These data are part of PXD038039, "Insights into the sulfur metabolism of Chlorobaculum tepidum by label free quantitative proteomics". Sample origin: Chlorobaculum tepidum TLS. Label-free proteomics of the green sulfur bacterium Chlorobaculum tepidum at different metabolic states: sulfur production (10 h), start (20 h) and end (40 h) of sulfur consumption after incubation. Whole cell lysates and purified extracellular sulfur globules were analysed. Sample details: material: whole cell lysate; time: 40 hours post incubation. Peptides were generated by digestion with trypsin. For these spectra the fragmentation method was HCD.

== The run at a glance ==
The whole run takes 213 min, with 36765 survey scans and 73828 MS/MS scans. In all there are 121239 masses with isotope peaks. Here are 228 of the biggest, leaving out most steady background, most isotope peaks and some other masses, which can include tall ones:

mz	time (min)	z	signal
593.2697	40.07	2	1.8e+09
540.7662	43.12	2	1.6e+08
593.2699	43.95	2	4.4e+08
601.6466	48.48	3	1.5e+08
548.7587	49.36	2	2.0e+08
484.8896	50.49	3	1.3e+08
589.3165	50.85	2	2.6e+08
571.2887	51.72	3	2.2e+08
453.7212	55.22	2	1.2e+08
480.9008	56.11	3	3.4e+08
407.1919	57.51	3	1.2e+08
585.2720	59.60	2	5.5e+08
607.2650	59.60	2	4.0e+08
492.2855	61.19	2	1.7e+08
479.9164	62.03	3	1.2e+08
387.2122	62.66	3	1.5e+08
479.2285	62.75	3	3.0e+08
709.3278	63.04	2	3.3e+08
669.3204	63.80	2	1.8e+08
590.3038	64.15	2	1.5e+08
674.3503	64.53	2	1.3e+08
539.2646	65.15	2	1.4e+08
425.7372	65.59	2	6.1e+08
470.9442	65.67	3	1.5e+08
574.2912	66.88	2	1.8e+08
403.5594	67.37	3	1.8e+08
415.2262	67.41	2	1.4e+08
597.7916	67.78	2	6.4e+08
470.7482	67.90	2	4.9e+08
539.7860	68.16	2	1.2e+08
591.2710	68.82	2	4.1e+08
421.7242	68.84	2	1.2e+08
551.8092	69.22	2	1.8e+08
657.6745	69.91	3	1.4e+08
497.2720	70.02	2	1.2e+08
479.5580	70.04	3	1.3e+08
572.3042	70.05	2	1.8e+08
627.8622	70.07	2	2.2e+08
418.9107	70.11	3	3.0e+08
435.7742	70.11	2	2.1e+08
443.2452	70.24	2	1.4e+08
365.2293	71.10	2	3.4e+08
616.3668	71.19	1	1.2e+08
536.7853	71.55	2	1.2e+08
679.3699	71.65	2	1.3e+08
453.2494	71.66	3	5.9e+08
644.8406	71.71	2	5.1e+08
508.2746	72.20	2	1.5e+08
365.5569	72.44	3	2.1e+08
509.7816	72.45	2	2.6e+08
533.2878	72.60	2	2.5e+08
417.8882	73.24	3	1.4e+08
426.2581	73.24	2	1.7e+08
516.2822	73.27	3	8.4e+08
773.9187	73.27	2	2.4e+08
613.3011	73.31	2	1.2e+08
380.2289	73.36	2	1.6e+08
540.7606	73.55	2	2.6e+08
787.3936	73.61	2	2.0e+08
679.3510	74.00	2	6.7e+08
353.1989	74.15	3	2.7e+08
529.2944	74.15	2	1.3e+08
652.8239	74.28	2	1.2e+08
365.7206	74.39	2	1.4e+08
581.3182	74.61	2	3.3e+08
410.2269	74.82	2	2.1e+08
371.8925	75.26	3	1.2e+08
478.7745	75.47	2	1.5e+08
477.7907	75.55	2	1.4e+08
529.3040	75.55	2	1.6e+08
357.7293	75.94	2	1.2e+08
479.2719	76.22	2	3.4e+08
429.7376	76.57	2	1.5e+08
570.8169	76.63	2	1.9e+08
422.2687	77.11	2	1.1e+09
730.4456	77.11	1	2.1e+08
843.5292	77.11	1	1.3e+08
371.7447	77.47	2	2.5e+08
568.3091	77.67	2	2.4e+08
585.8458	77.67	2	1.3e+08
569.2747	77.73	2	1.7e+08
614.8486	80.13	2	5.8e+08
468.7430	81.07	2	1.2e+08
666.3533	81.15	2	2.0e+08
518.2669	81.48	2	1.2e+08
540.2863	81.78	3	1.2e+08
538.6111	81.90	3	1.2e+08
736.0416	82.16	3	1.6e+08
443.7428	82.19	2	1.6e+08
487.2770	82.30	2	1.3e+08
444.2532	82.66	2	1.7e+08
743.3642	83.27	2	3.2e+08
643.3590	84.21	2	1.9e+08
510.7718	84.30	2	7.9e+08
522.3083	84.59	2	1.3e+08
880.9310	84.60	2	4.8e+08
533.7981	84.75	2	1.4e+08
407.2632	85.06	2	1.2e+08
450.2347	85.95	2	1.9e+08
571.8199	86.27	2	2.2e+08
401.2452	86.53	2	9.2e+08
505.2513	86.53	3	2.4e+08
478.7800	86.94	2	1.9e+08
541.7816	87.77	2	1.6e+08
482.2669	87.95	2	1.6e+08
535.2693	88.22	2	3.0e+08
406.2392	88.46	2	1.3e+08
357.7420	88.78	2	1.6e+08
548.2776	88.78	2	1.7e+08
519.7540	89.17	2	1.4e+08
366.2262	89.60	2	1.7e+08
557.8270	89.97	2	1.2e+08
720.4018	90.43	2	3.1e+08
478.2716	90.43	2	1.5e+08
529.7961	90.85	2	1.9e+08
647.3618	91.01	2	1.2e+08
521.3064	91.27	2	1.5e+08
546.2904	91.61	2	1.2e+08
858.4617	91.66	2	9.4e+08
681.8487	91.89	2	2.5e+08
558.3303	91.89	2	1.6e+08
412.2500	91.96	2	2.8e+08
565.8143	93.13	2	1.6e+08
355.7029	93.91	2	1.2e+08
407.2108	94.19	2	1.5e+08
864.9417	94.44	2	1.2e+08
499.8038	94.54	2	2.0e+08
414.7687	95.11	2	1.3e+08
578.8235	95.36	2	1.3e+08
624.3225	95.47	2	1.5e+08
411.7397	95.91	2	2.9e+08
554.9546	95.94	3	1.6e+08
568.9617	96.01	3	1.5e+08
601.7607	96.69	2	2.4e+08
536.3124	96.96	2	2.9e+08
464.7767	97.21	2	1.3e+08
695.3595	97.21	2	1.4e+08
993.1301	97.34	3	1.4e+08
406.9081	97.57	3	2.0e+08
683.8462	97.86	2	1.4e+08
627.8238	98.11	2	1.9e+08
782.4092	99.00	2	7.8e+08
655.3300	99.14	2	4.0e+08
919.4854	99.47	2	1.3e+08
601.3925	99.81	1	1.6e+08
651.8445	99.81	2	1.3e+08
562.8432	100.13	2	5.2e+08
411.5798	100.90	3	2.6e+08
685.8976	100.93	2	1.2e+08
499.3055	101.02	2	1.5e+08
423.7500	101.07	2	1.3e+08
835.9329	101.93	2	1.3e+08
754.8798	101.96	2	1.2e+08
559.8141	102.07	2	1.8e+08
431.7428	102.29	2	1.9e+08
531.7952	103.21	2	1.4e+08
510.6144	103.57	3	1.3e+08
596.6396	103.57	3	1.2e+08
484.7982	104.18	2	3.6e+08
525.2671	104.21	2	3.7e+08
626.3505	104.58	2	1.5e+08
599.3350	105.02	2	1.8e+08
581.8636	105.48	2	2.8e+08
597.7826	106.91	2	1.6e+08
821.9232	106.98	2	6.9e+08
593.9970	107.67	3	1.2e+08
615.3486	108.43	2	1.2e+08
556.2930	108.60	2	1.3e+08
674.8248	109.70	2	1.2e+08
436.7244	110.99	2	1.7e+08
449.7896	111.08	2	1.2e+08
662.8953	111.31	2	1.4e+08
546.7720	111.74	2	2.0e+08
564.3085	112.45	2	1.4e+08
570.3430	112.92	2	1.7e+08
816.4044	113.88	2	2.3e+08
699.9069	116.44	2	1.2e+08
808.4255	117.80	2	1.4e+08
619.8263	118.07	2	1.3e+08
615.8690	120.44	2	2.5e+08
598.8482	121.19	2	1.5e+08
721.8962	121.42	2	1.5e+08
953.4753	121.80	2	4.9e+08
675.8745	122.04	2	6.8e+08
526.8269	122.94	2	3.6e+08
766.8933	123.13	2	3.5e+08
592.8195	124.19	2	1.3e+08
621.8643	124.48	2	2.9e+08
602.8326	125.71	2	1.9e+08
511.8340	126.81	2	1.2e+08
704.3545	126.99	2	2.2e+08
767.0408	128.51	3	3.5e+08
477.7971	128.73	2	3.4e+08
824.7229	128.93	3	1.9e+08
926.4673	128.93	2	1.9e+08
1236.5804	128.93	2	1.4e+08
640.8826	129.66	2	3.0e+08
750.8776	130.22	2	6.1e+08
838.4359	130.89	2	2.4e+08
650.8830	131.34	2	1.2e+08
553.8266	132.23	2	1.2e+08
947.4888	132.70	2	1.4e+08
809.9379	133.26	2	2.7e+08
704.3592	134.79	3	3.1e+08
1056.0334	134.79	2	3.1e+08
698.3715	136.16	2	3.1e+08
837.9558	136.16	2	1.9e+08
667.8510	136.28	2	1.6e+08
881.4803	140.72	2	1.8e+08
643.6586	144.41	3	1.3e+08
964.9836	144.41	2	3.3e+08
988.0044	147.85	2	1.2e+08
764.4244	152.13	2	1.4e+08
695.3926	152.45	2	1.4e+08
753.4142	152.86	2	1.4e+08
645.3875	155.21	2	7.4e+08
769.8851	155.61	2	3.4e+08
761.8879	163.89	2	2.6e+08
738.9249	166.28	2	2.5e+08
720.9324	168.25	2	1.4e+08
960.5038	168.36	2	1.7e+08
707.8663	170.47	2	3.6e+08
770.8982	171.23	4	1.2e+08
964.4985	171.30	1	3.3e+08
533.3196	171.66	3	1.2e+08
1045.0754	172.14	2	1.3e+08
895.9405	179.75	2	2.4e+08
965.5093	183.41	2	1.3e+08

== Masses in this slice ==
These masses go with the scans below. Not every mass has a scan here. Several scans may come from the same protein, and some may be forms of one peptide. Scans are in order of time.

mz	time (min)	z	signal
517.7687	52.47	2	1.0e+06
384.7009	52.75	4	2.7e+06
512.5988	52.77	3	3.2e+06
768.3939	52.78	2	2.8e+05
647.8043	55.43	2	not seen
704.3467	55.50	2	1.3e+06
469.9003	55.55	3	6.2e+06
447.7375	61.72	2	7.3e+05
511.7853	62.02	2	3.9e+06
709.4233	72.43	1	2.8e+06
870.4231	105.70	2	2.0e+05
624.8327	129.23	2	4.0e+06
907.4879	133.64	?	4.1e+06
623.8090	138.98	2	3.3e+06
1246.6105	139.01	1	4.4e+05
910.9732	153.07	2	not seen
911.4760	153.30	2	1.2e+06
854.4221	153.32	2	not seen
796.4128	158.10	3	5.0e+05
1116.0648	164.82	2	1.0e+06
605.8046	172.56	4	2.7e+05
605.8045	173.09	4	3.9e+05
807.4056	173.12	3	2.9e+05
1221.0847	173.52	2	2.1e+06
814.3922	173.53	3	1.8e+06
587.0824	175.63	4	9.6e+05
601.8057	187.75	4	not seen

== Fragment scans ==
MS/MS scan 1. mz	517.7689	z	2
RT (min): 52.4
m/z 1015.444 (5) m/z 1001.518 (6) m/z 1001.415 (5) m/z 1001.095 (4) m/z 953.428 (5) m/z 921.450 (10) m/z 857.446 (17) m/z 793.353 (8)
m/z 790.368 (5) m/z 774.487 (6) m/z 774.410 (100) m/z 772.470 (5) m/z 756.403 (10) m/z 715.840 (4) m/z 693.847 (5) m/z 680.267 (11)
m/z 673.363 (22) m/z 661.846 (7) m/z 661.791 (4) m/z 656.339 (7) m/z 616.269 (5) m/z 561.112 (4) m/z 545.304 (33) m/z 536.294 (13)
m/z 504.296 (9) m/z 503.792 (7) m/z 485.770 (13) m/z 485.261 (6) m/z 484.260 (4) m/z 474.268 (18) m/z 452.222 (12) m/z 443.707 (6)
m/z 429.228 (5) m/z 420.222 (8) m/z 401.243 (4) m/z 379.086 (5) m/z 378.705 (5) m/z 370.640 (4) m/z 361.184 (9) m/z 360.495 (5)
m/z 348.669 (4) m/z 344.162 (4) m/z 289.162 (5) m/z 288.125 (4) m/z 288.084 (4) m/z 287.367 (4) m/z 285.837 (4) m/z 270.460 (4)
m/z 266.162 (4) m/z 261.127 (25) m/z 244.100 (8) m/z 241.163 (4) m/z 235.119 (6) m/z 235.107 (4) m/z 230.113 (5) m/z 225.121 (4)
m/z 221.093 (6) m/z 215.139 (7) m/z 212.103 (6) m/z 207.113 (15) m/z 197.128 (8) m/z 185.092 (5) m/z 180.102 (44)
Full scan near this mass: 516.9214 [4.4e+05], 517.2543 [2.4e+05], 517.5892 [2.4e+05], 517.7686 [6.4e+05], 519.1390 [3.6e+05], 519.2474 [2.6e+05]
First choice: IM(+15.99)TQALADR (0.99)
Source protein: Methionine synthase (metH, Q8KBD1)
Annotation:
y3+: 361.184
y4+: 474.268
y5+: 545.304
y6+: 673.363
y7+: 774.410
y8+: 921.450
b2+: 261.127
y7-H2O+: 756.403
y7-H2O++: 378.705
y8-CH4SO+: 857.446
y8-H2O++: 452.222
b2-CH4SO+: 197.128
b3-H2O+: 344.162
b6-H2O+: 656.339
precursor-CH4SO++: 485.770
internal TQ-H2O: 212.103
internal TQ: 230.113

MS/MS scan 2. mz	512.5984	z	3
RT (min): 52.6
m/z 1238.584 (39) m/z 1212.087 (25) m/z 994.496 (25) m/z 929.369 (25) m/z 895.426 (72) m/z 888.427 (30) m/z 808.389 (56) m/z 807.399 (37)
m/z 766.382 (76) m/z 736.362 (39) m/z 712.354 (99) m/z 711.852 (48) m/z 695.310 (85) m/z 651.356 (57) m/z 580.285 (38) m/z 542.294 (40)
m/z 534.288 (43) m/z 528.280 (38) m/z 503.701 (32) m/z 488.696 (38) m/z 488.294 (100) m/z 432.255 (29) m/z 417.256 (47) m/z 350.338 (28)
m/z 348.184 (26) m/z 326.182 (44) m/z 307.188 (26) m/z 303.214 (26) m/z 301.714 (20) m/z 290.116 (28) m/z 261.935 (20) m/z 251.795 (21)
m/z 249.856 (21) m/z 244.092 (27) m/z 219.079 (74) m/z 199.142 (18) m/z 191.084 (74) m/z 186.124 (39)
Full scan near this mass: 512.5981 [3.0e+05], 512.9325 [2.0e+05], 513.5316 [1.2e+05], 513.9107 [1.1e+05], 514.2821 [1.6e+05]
First choice: IGKDQVEDYANRK (0.99)
Source protein: Methionine synthase (metH, Q8KBD1)
Annotation:
y2+: 303.214
y3+: 417.256
y4+: 488.294
y5+: 651.356
y5++: 326.182
y6+: 766.382
y7+: 895.426
y8+: 994.496
y12++: 711.852
b5+: 542.294

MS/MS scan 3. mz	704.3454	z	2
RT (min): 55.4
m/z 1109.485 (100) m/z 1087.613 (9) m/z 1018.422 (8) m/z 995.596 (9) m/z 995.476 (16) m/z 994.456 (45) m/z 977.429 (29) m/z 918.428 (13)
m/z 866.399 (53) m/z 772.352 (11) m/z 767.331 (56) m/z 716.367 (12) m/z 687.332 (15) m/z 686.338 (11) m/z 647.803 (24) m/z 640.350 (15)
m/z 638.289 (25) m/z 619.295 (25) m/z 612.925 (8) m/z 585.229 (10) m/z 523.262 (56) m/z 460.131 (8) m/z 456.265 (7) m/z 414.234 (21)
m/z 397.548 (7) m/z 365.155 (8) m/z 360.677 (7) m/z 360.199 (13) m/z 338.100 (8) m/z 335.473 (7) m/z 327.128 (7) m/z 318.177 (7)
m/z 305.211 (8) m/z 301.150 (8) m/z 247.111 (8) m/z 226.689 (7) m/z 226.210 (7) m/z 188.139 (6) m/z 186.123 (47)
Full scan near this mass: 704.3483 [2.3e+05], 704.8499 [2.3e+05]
Compared with scan 2, this peptide measures about 128.10 Da lighter. Shifted by that mass: that scan's y4+ to 360.199 (y3+ here), y5+ to 523.262 (y4+ here), y6+ to 638.289 (y5+ here), y7+ to 767.331 (y6+ here), y8+ to 866.399 (y7+ here).
First choice: IGKDQVEDYANR (0.99)
Source protein: Methionine synthase (metH, Q8KBD1)
Annotation:
y3+: 360.199
y4+: 523.262
y5+: 638.289
y6+: 767.331
y7+: 866.399
y8+: 994.456
y9+: 1109.485
y10++: 619.295
y11++: 647.803
b4+: 414.234
y8-NH3+: 977.429
internal GK: 186.123
internal GKD: 301.150

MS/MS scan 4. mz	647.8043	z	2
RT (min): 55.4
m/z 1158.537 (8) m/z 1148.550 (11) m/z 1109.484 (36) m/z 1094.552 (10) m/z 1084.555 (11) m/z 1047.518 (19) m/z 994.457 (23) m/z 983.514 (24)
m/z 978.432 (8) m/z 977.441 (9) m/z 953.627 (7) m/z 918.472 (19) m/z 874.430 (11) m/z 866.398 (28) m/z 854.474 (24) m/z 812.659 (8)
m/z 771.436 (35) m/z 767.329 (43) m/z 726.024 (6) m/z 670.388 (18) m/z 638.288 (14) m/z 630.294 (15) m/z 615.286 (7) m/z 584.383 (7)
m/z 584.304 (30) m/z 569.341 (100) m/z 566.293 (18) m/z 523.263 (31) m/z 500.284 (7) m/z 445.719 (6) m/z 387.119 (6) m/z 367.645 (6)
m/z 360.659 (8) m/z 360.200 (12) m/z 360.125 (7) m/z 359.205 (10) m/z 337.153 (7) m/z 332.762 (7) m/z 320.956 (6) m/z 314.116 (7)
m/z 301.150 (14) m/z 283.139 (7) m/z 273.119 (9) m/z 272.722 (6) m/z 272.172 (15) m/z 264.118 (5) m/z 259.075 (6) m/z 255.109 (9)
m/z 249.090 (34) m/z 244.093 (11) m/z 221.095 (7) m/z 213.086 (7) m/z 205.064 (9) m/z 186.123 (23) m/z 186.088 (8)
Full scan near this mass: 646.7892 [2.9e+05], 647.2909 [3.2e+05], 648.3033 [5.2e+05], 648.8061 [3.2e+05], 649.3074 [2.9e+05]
Relative to scan 3, the neutral mass is about 113.08 Da lighter. Recurring here: that scan's y3+, y4+, y5+, y6+, y7+, y8+ and y9+. Shifted by that mass: that scan's b4+ to 301.150 (b3+ here).
First choice: GKDQVEDYANR (0.99)
Source protein: Methionine synthase (metH, Q8KBD1)
Annotation:
y3+: 360.200
y4+: 523.263
y5+: 638.288
y6+: 767.329
y7+: 866.398
y8+: 994.457
y9+: 1109.484
b2+: 186.123
b3+: 301.150
b3-H2O+: 283.139

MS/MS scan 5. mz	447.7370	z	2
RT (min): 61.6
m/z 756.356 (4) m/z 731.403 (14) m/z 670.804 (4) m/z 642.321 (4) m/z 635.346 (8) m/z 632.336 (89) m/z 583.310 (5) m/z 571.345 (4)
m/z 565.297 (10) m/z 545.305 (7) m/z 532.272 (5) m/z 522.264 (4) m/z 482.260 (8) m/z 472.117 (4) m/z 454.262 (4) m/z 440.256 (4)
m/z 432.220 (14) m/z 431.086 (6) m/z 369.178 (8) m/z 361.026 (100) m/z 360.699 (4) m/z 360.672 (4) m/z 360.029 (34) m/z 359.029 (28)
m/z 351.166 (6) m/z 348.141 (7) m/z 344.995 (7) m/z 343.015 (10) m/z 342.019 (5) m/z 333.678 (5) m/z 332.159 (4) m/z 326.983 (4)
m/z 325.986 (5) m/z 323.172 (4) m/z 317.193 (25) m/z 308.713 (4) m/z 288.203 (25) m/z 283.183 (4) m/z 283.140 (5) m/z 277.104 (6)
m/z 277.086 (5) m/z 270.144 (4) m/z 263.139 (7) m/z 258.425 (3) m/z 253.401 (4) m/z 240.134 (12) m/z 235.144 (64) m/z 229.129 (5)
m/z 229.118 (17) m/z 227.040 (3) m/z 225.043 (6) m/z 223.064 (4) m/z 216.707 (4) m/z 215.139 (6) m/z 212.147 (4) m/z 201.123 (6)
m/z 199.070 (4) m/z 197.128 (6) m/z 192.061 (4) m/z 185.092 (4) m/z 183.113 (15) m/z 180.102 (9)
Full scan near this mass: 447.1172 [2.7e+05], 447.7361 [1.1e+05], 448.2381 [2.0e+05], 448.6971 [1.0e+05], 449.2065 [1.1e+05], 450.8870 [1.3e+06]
First choice: YVSLDAAR (0.99)
Source protein: Methionine synthase (metH, Q8KBD1)
Annotation:
y3+: 317.193
y4+: 432.220
y5+: 545.305
y6+: 632.336
y7+: 731.403
b2+: 263.139
y2-NH3+: 229.129
b3-H2O+: 332.159
a2+: 235.144

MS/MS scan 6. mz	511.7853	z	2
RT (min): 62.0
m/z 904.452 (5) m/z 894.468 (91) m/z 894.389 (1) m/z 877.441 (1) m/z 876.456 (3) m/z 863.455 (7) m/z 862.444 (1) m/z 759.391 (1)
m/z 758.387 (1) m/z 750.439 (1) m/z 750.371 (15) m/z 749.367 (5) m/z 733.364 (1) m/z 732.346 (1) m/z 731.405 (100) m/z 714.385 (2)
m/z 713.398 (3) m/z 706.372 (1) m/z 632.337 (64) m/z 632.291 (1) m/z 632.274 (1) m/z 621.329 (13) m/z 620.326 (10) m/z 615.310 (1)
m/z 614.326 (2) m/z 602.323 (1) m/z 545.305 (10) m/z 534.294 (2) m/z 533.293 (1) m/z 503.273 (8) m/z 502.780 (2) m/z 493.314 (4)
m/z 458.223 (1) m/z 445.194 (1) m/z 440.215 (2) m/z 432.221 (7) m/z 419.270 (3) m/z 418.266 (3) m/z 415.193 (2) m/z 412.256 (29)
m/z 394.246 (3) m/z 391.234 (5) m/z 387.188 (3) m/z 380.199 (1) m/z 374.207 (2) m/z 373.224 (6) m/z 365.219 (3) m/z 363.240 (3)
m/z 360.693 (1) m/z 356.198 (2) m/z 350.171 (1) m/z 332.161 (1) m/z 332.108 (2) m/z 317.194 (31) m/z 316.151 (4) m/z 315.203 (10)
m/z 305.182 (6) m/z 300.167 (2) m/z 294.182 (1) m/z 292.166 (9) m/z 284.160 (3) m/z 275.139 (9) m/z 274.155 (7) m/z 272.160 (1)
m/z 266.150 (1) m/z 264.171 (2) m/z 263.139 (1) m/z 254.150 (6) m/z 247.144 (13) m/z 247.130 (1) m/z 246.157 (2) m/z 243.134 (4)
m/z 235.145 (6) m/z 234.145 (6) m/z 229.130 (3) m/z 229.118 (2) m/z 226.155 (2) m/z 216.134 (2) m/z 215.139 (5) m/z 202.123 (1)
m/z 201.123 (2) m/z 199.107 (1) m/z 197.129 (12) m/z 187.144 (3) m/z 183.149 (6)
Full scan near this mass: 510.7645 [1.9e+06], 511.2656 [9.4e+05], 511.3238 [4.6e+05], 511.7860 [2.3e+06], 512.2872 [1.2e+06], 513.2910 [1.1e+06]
Against scan 5, the neutral mass is about 128.10 Da heavier. The peaks in common include that scan's y3+, y4+, y5+, y6+ and y7+. Moved by the same mass: that scan's b2+ to 391.234 (b3+ here).
First choice: KYVSLDAAR (0.99)
Source protein: Methionine synthase (metH, Q8KBD1)
Annotation:
y2+: 246.157
y3+: 317.194
y4+: 432.221
y5+: 545.305
y6+: 632.337
y7+: 731.405
y8+: 894.468
b2+: 292.166
b3+: 391.234
b6+: 706.372
y2-NH3+: 229.130
y3-NH3+: 300.167
y4-NH3+: 415.193
y6-H2O+: 614.326
y6-NH3+: 615.310
y7-H2O+: 713.398
y7-NH3+: 714.385
y8-H2O+: 876.456
y8-NH3+: 877.441
b2-H2O+: 274.155
b2-NH3+: 275.139
b3-H2O+: 373.224
b3-NH3+: 374.207
a2+: 264.171
a3+: 363.240
precursor-H2O++: 502.780
precursor-NH3++: 503.273
internal SL: 201.123
internal LD: 229.118
internal YV-CO: 235.145
internal YV: 263.139
internal SLD: 316.151
internal YVS-H2O: 332.161
internal YVS: 350.171
internal SLDA: 387.188
Probable co-eluting peptide: GTLESDIASK/2 at m/z 510.76, with y2+ 234.145, b3+ 272.160, y3+ 305.182, y4+ 418.266, y5+ 533.293, y6+ 620.326, y7+ 749.367

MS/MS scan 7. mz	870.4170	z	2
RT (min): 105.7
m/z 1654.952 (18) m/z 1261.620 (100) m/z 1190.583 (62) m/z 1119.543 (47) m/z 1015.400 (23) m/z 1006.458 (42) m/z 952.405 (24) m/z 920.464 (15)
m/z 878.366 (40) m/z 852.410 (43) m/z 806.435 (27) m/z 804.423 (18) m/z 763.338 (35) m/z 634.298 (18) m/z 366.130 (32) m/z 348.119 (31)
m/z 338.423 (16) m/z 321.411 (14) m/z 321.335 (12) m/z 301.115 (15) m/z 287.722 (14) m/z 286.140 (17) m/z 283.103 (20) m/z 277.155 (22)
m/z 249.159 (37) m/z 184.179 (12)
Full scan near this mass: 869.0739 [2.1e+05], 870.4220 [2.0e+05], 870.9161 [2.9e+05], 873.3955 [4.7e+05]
First choice: DSYIAALKDEQEAMR (0.99)
Source protein: Methionine synthase (metH, Q8KBD1)
Annotation:
y5+: 634.298
y6+: 763.338
y7+: 878.366
y8+: 1006.458
y9+: 1119.543
y10+: 1190.583
y11+: 1261.620
b3+: 366.130
b3-H2O+: 348.119
internal YI-CO: 249.159
internal YI: 277.155

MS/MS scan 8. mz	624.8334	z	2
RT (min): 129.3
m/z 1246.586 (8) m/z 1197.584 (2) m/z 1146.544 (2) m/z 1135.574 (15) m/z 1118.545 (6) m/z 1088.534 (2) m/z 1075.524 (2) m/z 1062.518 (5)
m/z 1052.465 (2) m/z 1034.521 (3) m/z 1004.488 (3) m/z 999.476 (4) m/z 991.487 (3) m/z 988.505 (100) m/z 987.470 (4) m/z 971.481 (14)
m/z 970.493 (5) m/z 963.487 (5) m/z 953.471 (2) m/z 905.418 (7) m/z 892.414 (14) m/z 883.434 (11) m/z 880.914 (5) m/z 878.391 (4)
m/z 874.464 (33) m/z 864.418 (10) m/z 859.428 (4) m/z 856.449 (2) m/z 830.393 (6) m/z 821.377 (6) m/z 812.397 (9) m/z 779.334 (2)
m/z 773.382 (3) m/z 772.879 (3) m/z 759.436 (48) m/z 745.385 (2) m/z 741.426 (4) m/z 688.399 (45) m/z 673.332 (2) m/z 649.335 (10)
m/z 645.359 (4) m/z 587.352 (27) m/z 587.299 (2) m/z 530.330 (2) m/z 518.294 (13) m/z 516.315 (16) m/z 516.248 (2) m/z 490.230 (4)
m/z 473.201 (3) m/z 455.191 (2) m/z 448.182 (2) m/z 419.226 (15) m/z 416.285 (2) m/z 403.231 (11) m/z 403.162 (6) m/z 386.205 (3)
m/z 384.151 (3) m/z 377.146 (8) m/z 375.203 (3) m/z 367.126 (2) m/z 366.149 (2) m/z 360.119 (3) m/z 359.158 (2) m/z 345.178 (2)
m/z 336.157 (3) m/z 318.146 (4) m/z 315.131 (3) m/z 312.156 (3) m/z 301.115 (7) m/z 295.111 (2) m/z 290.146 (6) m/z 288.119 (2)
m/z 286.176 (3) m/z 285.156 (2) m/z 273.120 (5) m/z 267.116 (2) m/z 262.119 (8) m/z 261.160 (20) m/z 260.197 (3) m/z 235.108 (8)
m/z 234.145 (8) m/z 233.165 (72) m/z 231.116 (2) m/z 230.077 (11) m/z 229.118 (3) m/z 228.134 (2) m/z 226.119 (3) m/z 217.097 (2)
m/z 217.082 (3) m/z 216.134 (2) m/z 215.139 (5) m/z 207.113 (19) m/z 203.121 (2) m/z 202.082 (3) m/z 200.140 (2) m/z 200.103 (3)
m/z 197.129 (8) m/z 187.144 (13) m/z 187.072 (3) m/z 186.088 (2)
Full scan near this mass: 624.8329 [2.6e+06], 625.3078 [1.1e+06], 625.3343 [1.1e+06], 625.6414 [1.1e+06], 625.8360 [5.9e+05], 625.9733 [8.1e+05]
First choice: LFNDATALLDR (0.99)
Source protein: Methionine synthase (metH, Q8KBD1)
Annotation:
y2+: 290.146
y3+: 403.231
y4+: 516.315
y5+: 587.352
y6+: 688.399
y7+: 759.436
y8+: 874.464
y9+: 988.505
y10+: 1135.574
b2+: 261.160
b3+: 375.203
b4+: 490.230
y2-NH3+: 273.120
y3-NH3+: 386.205
y7-H2O+: 741.426
y8-H2O+: 856.449
y9-H2O+: 970.493
y9-NH3+: 971.481
y10-NH3+: 1118.545
b4-NH3+: 473.201
a2+: 233.165
internal DA: 187.072
internal ND-CO: 202.082
internal LD: 229.118
internal ND: 230.077
internal FN: 262.119
internal TAL: 286.176
internal DAT: 288.119
internal NDA: 301.115
internal DATA: 359.158
internal FND: 377.146
internal FNDA: 448.182

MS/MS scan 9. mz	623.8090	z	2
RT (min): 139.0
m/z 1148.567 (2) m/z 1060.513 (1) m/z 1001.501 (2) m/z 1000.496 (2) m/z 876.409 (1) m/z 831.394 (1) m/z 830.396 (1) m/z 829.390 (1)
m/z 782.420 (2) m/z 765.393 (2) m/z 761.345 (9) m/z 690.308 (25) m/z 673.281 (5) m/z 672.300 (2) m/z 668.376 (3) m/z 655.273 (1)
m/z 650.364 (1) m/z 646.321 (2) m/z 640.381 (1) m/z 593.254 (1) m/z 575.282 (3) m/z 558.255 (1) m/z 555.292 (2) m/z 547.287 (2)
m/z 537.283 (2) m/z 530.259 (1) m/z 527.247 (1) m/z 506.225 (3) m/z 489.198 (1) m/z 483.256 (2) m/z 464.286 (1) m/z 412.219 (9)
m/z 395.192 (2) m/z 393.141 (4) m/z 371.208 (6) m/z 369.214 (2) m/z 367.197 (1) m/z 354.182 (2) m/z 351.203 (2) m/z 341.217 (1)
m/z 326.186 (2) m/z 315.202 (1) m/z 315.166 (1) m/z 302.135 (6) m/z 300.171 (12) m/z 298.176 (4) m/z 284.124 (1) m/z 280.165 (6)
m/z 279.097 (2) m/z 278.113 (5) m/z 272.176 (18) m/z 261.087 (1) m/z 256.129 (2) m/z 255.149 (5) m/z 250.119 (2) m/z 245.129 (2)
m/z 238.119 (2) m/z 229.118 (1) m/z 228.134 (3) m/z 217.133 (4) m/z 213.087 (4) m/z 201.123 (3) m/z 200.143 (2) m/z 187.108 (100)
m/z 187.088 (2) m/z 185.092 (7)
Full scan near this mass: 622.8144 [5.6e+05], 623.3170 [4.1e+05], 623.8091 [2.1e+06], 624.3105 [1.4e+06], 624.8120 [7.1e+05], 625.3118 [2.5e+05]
First choice: WLAPSLNYDPA (0.99)
Source protein: Methionine synthase (metH, Q8KBD1)
Annotation:
y2+: 187.108
y3+: 302.135
y8+: 876.409
b2+: 300.171
b3+: 371.208
b5+: 555.292
b6+: 668.376
b7+: 782.420
b9+: 1060.513
y3-H2O+: 284.124
y7-H2O+: 761.345
b5-H2O+: 537.283
b6-H2O+: 650.364
b7-NH3+: 765.393
a2+: 272.176
a6+: 640.381
internal PS: 185.092
internal SL: 201.123
internal DP: 213.087
internal LN: 228.134
internal APS-H2O: 238.119
internal NY-CO: 250.119
internal APS: 256.129
internal NY: 278.113
internal YD: 279.097
internal PSL-H2O: 280.165
internal PSL: 298.176
internal SLN: 315.166
internal LAPS: 369.214
internal NYD: 393.141
internal PSLN: 412.219
internal LNYD: 506.225
internal PSLNY: 575.282
internal PSLNYD: 690.308

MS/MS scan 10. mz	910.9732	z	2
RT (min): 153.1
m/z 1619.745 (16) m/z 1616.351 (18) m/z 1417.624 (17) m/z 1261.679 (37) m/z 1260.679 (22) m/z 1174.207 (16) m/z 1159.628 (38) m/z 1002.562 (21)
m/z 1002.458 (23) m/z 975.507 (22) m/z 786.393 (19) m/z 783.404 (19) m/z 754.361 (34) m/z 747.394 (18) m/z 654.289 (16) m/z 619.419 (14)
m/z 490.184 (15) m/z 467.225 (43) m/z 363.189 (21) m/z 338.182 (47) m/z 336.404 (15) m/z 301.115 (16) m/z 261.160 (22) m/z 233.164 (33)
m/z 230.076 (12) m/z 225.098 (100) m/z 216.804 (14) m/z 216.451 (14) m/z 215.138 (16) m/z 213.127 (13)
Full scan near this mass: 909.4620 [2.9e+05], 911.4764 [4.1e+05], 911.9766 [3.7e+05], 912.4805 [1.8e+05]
Against scan 8, this peptide measures about 572.28 Da heavier. Recurring here: scan 8's b2+. Shifted by that mass: scan 8's y3+ to 975.507 (y8+ here), y5+ to 1159.628 (y10+ here), y6+ to 1260.679 (y11+ here).
First choice: LFNDATALLDRIDSEK (0.90)
Source protein: Methionine synthase (metH, Q8KBD1)
Annotation:
y3+: 363.189
y6+: 747.394
y8+: 975.507
y10+: 1159.628
y11+: 1260.679
b2+: 261.160
a2+: 233.164
internal NDA: 301.115

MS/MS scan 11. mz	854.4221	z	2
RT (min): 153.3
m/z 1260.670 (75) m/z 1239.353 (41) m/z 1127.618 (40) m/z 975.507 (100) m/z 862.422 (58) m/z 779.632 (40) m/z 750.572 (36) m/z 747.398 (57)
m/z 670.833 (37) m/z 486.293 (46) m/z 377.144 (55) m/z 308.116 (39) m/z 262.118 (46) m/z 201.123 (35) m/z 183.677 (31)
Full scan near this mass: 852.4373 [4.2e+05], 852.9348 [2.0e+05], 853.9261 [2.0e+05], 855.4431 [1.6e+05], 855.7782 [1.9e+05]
Against scan 10, this peptide measures about 113.10 Da lighter. The peaks in common include that scan's y6+, y8+ and y11+.
First choice: FNDATALLDRIDSEK (0.90)
Source protein: Methionine synthase (metH, Q8KBD1)
Annotation:
y6+: 747.398
y7+: 862.422
y8+: 975.507
y11+: 1260.670
b2+: 262.118
b3+: 377.144

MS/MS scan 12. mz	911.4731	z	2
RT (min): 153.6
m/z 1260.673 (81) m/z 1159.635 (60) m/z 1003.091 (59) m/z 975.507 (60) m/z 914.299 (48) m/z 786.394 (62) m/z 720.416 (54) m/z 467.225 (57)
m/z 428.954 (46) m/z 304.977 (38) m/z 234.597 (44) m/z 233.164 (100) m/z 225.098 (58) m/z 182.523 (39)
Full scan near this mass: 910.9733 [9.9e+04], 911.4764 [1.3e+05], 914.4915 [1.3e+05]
First choice: LFNDATALLDRIDSEK at M+1 (0.60); something else (0.40)
Source protein: Methionine synthase (metH, Q8KBD1), if the peptide is right
Annotation:
y8+: 975.507
y10+: 1159.635
y11+: 1260.673
a2+: 233.164

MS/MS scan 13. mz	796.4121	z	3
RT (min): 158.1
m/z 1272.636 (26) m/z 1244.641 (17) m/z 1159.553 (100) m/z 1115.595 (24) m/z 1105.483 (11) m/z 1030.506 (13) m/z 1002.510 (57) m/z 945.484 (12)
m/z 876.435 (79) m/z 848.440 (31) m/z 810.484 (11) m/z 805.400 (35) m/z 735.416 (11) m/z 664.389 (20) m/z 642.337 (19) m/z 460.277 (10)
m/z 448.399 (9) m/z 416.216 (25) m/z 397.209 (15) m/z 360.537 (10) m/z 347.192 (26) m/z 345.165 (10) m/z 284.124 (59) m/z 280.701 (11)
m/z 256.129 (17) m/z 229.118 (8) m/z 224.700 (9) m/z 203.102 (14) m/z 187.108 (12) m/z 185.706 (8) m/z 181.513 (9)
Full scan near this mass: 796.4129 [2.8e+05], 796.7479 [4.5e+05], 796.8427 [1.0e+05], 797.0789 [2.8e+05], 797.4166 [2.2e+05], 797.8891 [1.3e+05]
First choice: RELWGYAPGEILGNEELIAEK (0.99)
Source protein: Methionine synthase (metH, Q8KBD1)
Annotation:
y3+: 347.192
y4+: 460.277
y8+: 945.484
y9+: 1002.510
y10+: 1115.595
b5+: 642.337
b6+: 805.400
b7+: 876.435
b9+: 1030.506
b10+: 1159.553
b11+: 1272.636
a7+: 848.440
a11+: 1244.641
internal PGE: 284.124
internal PGEI: 397.209

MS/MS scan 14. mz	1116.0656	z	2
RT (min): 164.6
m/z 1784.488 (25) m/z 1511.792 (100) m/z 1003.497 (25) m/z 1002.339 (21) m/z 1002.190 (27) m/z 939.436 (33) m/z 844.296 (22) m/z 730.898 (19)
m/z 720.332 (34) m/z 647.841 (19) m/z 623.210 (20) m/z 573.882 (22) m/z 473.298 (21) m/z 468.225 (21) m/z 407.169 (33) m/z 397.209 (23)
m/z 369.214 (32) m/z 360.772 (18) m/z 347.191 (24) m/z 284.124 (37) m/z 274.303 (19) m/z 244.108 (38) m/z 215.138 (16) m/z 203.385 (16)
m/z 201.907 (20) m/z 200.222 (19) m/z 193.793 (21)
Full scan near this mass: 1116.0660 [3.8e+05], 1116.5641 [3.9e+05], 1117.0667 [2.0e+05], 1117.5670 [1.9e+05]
First choice: ELWGYAPGEILGNEELIAEK (0.60); something else (0.40)
Source protein: Methionine synthase (metH, Q8KBD1), if the peptide is right
Annotation:
y3+: 347.191
y14+: 1511.792
b6+: 720.332
b4-H2O+: 468.225
a2+: 215.138
internal PGE: 284.124
internal PGEI: 397.209
internal WGY: 407.169

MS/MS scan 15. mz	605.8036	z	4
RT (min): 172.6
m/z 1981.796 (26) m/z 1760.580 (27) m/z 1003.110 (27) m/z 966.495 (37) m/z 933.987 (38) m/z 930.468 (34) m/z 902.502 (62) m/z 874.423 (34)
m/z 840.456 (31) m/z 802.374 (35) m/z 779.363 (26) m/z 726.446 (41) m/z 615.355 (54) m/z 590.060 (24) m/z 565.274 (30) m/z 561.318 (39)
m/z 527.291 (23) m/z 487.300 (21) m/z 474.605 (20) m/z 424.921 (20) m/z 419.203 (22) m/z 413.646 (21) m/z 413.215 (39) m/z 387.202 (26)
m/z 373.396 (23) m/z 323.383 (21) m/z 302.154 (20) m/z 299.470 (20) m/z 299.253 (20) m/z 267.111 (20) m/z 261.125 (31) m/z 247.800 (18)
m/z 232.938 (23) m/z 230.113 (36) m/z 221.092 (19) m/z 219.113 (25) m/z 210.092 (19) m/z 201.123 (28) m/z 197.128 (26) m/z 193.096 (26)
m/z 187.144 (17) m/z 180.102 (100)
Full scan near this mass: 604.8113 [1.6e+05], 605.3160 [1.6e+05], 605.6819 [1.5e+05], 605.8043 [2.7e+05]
First choice: IM(+15.99)TQALADRLAEAFAEM(+15.99)LHEK (0.90)
Source protein: Methionine synthase (metH, Q8KBD1)
Annotation:
y3+: 413.215
y6+: 802.374
y16++: 930.468
b2+: 261.125
b16++: 874.423
b2-CH4SO+: 197.128

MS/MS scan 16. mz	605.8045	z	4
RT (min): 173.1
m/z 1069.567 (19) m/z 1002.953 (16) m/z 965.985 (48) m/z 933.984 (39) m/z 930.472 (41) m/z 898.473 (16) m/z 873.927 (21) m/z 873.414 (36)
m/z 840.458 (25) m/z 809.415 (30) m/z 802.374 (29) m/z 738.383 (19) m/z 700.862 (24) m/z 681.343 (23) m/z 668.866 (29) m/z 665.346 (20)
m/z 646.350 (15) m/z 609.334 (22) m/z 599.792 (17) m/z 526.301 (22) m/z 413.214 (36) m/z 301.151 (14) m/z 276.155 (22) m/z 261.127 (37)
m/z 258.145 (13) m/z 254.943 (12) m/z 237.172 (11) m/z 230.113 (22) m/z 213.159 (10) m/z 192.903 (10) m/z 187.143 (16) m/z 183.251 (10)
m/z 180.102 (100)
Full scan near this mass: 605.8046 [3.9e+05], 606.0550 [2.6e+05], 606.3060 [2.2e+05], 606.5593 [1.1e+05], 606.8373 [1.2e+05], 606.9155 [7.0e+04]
The same precursor as scan 15. The peaks in common include that scan's b2+, y3+, y6+ and y16++.
First choice: IM(+15.99)TQALADRLAEAFAEM(+15.99)LHEK (0.99)
Source protein: Methionine synthase (metH, Q8KBD1)
Annotation:
y2+: 276.155
y3+: 413.214
y4+: 526.301
y6+: 802.374
y7+: 873.414
y15++: 873.927
y16++: 930.472
y17++: 965.985
b2+: 261.127
b12++: 665.346
b13++: 700.862
y2-H2O+: 258.145
y5-CH4SO+: 609.334
y6-CH4SO+: 738.383
y7-CH4SO+: 809.415
y16-CH4SO++: 898.473
y17-CH4SO++: 933.984
internal TQ: 230.113
internal TQA: 301.151

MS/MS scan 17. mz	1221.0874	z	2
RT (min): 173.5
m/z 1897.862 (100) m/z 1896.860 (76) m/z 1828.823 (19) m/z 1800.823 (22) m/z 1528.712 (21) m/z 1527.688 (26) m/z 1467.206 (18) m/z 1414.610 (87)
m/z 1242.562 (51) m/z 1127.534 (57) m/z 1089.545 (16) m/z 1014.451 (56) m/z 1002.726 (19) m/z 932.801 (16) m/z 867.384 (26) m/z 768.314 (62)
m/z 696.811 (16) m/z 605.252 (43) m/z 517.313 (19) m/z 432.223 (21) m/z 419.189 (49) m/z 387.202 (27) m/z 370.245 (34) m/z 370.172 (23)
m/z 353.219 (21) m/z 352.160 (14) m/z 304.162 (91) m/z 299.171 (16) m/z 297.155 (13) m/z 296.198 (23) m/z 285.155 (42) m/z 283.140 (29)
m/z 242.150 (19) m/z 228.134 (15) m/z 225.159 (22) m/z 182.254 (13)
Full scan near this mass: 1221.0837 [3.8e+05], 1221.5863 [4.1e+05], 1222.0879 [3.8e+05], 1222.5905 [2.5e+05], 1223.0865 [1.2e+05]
First choice: GVAGIFPANSIGDDIFVYADDER (0.98)
Source protein: Methionine synthase (metH, Q8KBD1)
Annotation:
y2+: 304.162
y3+: 419.189
y5+: 605.252
y6+: 768.314
y7+: 867.384
y8+: 1014.451
y9+: 1127.534
y10+: 1242.562
y12+: 1414.610
y13+: 1527.688
y17+: 1896.860
b3+: 228.134
b4+: 285.155
internal AGI: 242.150
internal PAN: 283.140
internal PANS: 370.172
y17+ 13C: 1897.862

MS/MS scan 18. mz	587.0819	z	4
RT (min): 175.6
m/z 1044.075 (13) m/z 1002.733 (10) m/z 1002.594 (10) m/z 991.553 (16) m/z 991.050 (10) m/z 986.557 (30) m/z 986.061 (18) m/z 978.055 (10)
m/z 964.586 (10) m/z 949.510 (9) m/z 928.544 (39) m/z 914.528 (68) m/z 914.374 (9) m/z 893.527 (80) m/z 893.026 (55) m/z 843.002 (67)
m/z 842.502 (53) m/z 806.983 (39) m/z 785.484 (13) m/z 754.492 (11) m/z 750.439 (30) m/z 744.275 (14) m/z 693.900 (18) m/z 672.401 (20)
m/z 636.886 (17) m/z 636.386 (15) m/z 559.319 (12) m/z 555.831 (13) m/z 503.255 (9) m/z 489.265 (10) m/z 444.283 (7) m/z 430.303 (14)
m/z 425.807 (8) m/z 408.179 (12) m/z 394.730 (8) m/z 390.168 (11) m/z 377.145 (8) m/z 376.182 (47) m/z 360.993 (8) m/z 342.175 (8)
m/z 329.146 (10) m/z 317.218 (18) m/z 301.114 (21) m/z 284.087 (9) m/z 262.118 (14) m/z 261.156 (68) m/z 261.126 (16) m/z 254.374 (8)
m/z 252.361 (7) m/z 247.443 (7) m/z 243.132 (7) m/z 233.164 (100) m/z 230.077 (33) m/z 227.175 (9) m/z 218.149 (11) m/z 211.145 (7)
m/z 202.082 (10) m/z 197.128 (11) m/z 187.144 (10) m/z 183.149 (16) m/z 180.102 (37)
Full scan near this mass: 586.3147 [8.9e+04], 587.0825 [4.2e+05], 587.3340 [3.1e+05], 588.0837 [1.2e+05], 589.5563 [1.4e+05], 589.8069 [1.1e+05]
First choice: LFNDATALLDRIDSEKLLGIK (0.99)
Source protein: Methionine synthase (metH, Q8KBD1)
Annotation:
y3+: 317.218
y4+: 430.303
y8++: 444.283
y11++: 636.386
y12++: 693.900
y13++: 750.439
y14++: 806.983
y15++: 842.502
y16++: 893.026
y17++: 928.544
y18++: 986.061
b2+: 261.156
b17-H2O++: 949.510
a2+: 233.164
internal NDA: 301.114
internal FND: 377.145
y11++ 13C: 636.886
y15++ 13C: 843.002
y16++ 13C: 893.527
y18++ 13C: 986.557

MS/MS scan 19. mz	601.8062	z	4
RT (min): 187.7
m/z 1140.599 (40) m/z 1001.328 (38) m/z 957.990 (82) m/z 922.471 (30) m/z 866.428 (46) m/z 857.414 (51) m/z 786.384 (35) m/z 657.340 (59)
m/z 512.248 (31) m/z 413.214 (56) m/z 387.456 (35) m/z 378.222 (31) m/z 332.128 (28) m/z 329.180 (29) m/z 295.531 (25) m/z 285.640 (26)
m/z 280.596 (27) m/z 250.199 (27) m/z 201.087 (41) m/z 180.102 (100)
Compared with scan 15, the neutral mass is about 15.99 Da lighter. Recurring here: that scan's y3+. Shifted by that mass, divided by the ion's charge: scan 15's y6+ to 786.384, y16++ to 922.471.
First choice: IM(+15.99)TQALADRLAEAFAEMLHEK (0.90)
Source protein: Methionine synthase (metH, Q8KBD1)
Annotation:
y3+: 413.214
y5+: 657.340
y6+: 786.384
y7+: 857.414
y16++: 922.471
y17++: 957.990
internal AEM: 332.128

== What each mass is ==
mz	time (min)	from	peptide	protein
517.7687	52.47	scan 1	IM(+15.99)TQALADR	metH
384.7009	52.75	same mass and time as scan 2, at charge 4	IGKDQVEDYANRK	metH
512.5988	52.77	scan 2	IGKDQVEDYANRK	metH
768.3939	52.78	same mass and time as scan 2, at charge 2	IGKDQVEDYANRK	metH
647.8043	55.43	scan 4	GKDQVEDYANR	metH
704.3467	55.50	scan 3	IGKDQVEDYANR	metH
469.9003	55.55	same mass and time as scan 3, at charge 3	IGKDQVEDYANR	metH
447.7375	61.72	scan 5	YVSLDAAR	metH
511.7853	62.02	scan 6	KYVSLDAAR	metH
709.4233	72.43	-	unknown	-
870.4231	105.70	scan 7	DSYIAALKDEQEAMR	metH
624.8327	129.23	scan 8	LFNDATALLDR	metH
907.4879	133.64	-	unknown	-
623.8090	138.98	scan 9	WLAPSLNYDPA	metH
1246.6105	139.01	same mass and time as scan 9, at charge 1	WLAPSLNYDPA	metH
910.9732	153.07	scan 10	LFNDATALLDRIDSEK	metH
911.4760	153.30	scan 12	LFNDATALLDRIDSEK at M+1 (uncertain)	metH, if the peptide is right
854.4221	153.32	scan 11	FNDATALLDRIDSEK	metH
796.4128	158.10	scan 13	RELWGYAPGEILGNEELIAEK	metH
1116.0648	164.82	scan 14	ELWGYAPGEILGNEELIAEK (uncertain)	metH, if the peptide is right
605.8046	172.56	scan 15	IM(+15.99)TQALADRLAEAFAEM(+15.99)LHEK	metH
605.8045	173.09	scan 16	IM(+15.99)TQALADRLAEAFAEM(+15.99)LHEK	metH
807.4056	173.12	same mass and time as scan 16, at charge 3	IM(+15.99)TQALADRLAEAFAEM(+15.99)LHEK	metH
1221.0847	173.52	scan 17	GVAGIFPANSIGDDIFVYADDER	metH
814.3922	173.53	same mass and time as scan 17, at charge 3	GVAGIFPANSIGDDIFVYADDER	metH
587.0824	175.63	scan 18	LFNDATALLDRIDSEKLLGIK	metH
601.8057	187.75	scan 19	IM(+15.99)TQALADRLAEAFAEMLHEK	metH

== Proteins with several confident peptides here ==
- Scans 1, 2, 3, 4, 5, 6, 7, 8, 9, 10, 11, 13, 15, 16, 17, 18 and 19: 15 peptides of Methionine synthase (metH, Q8KBD1). These scans cover residues 877-891, 902-910, 977-1020, 1087-1107, 1110-1130, 1196-1208 and 1218-1228 of its 1228 residues. Scans 12 and 14 may belong here too.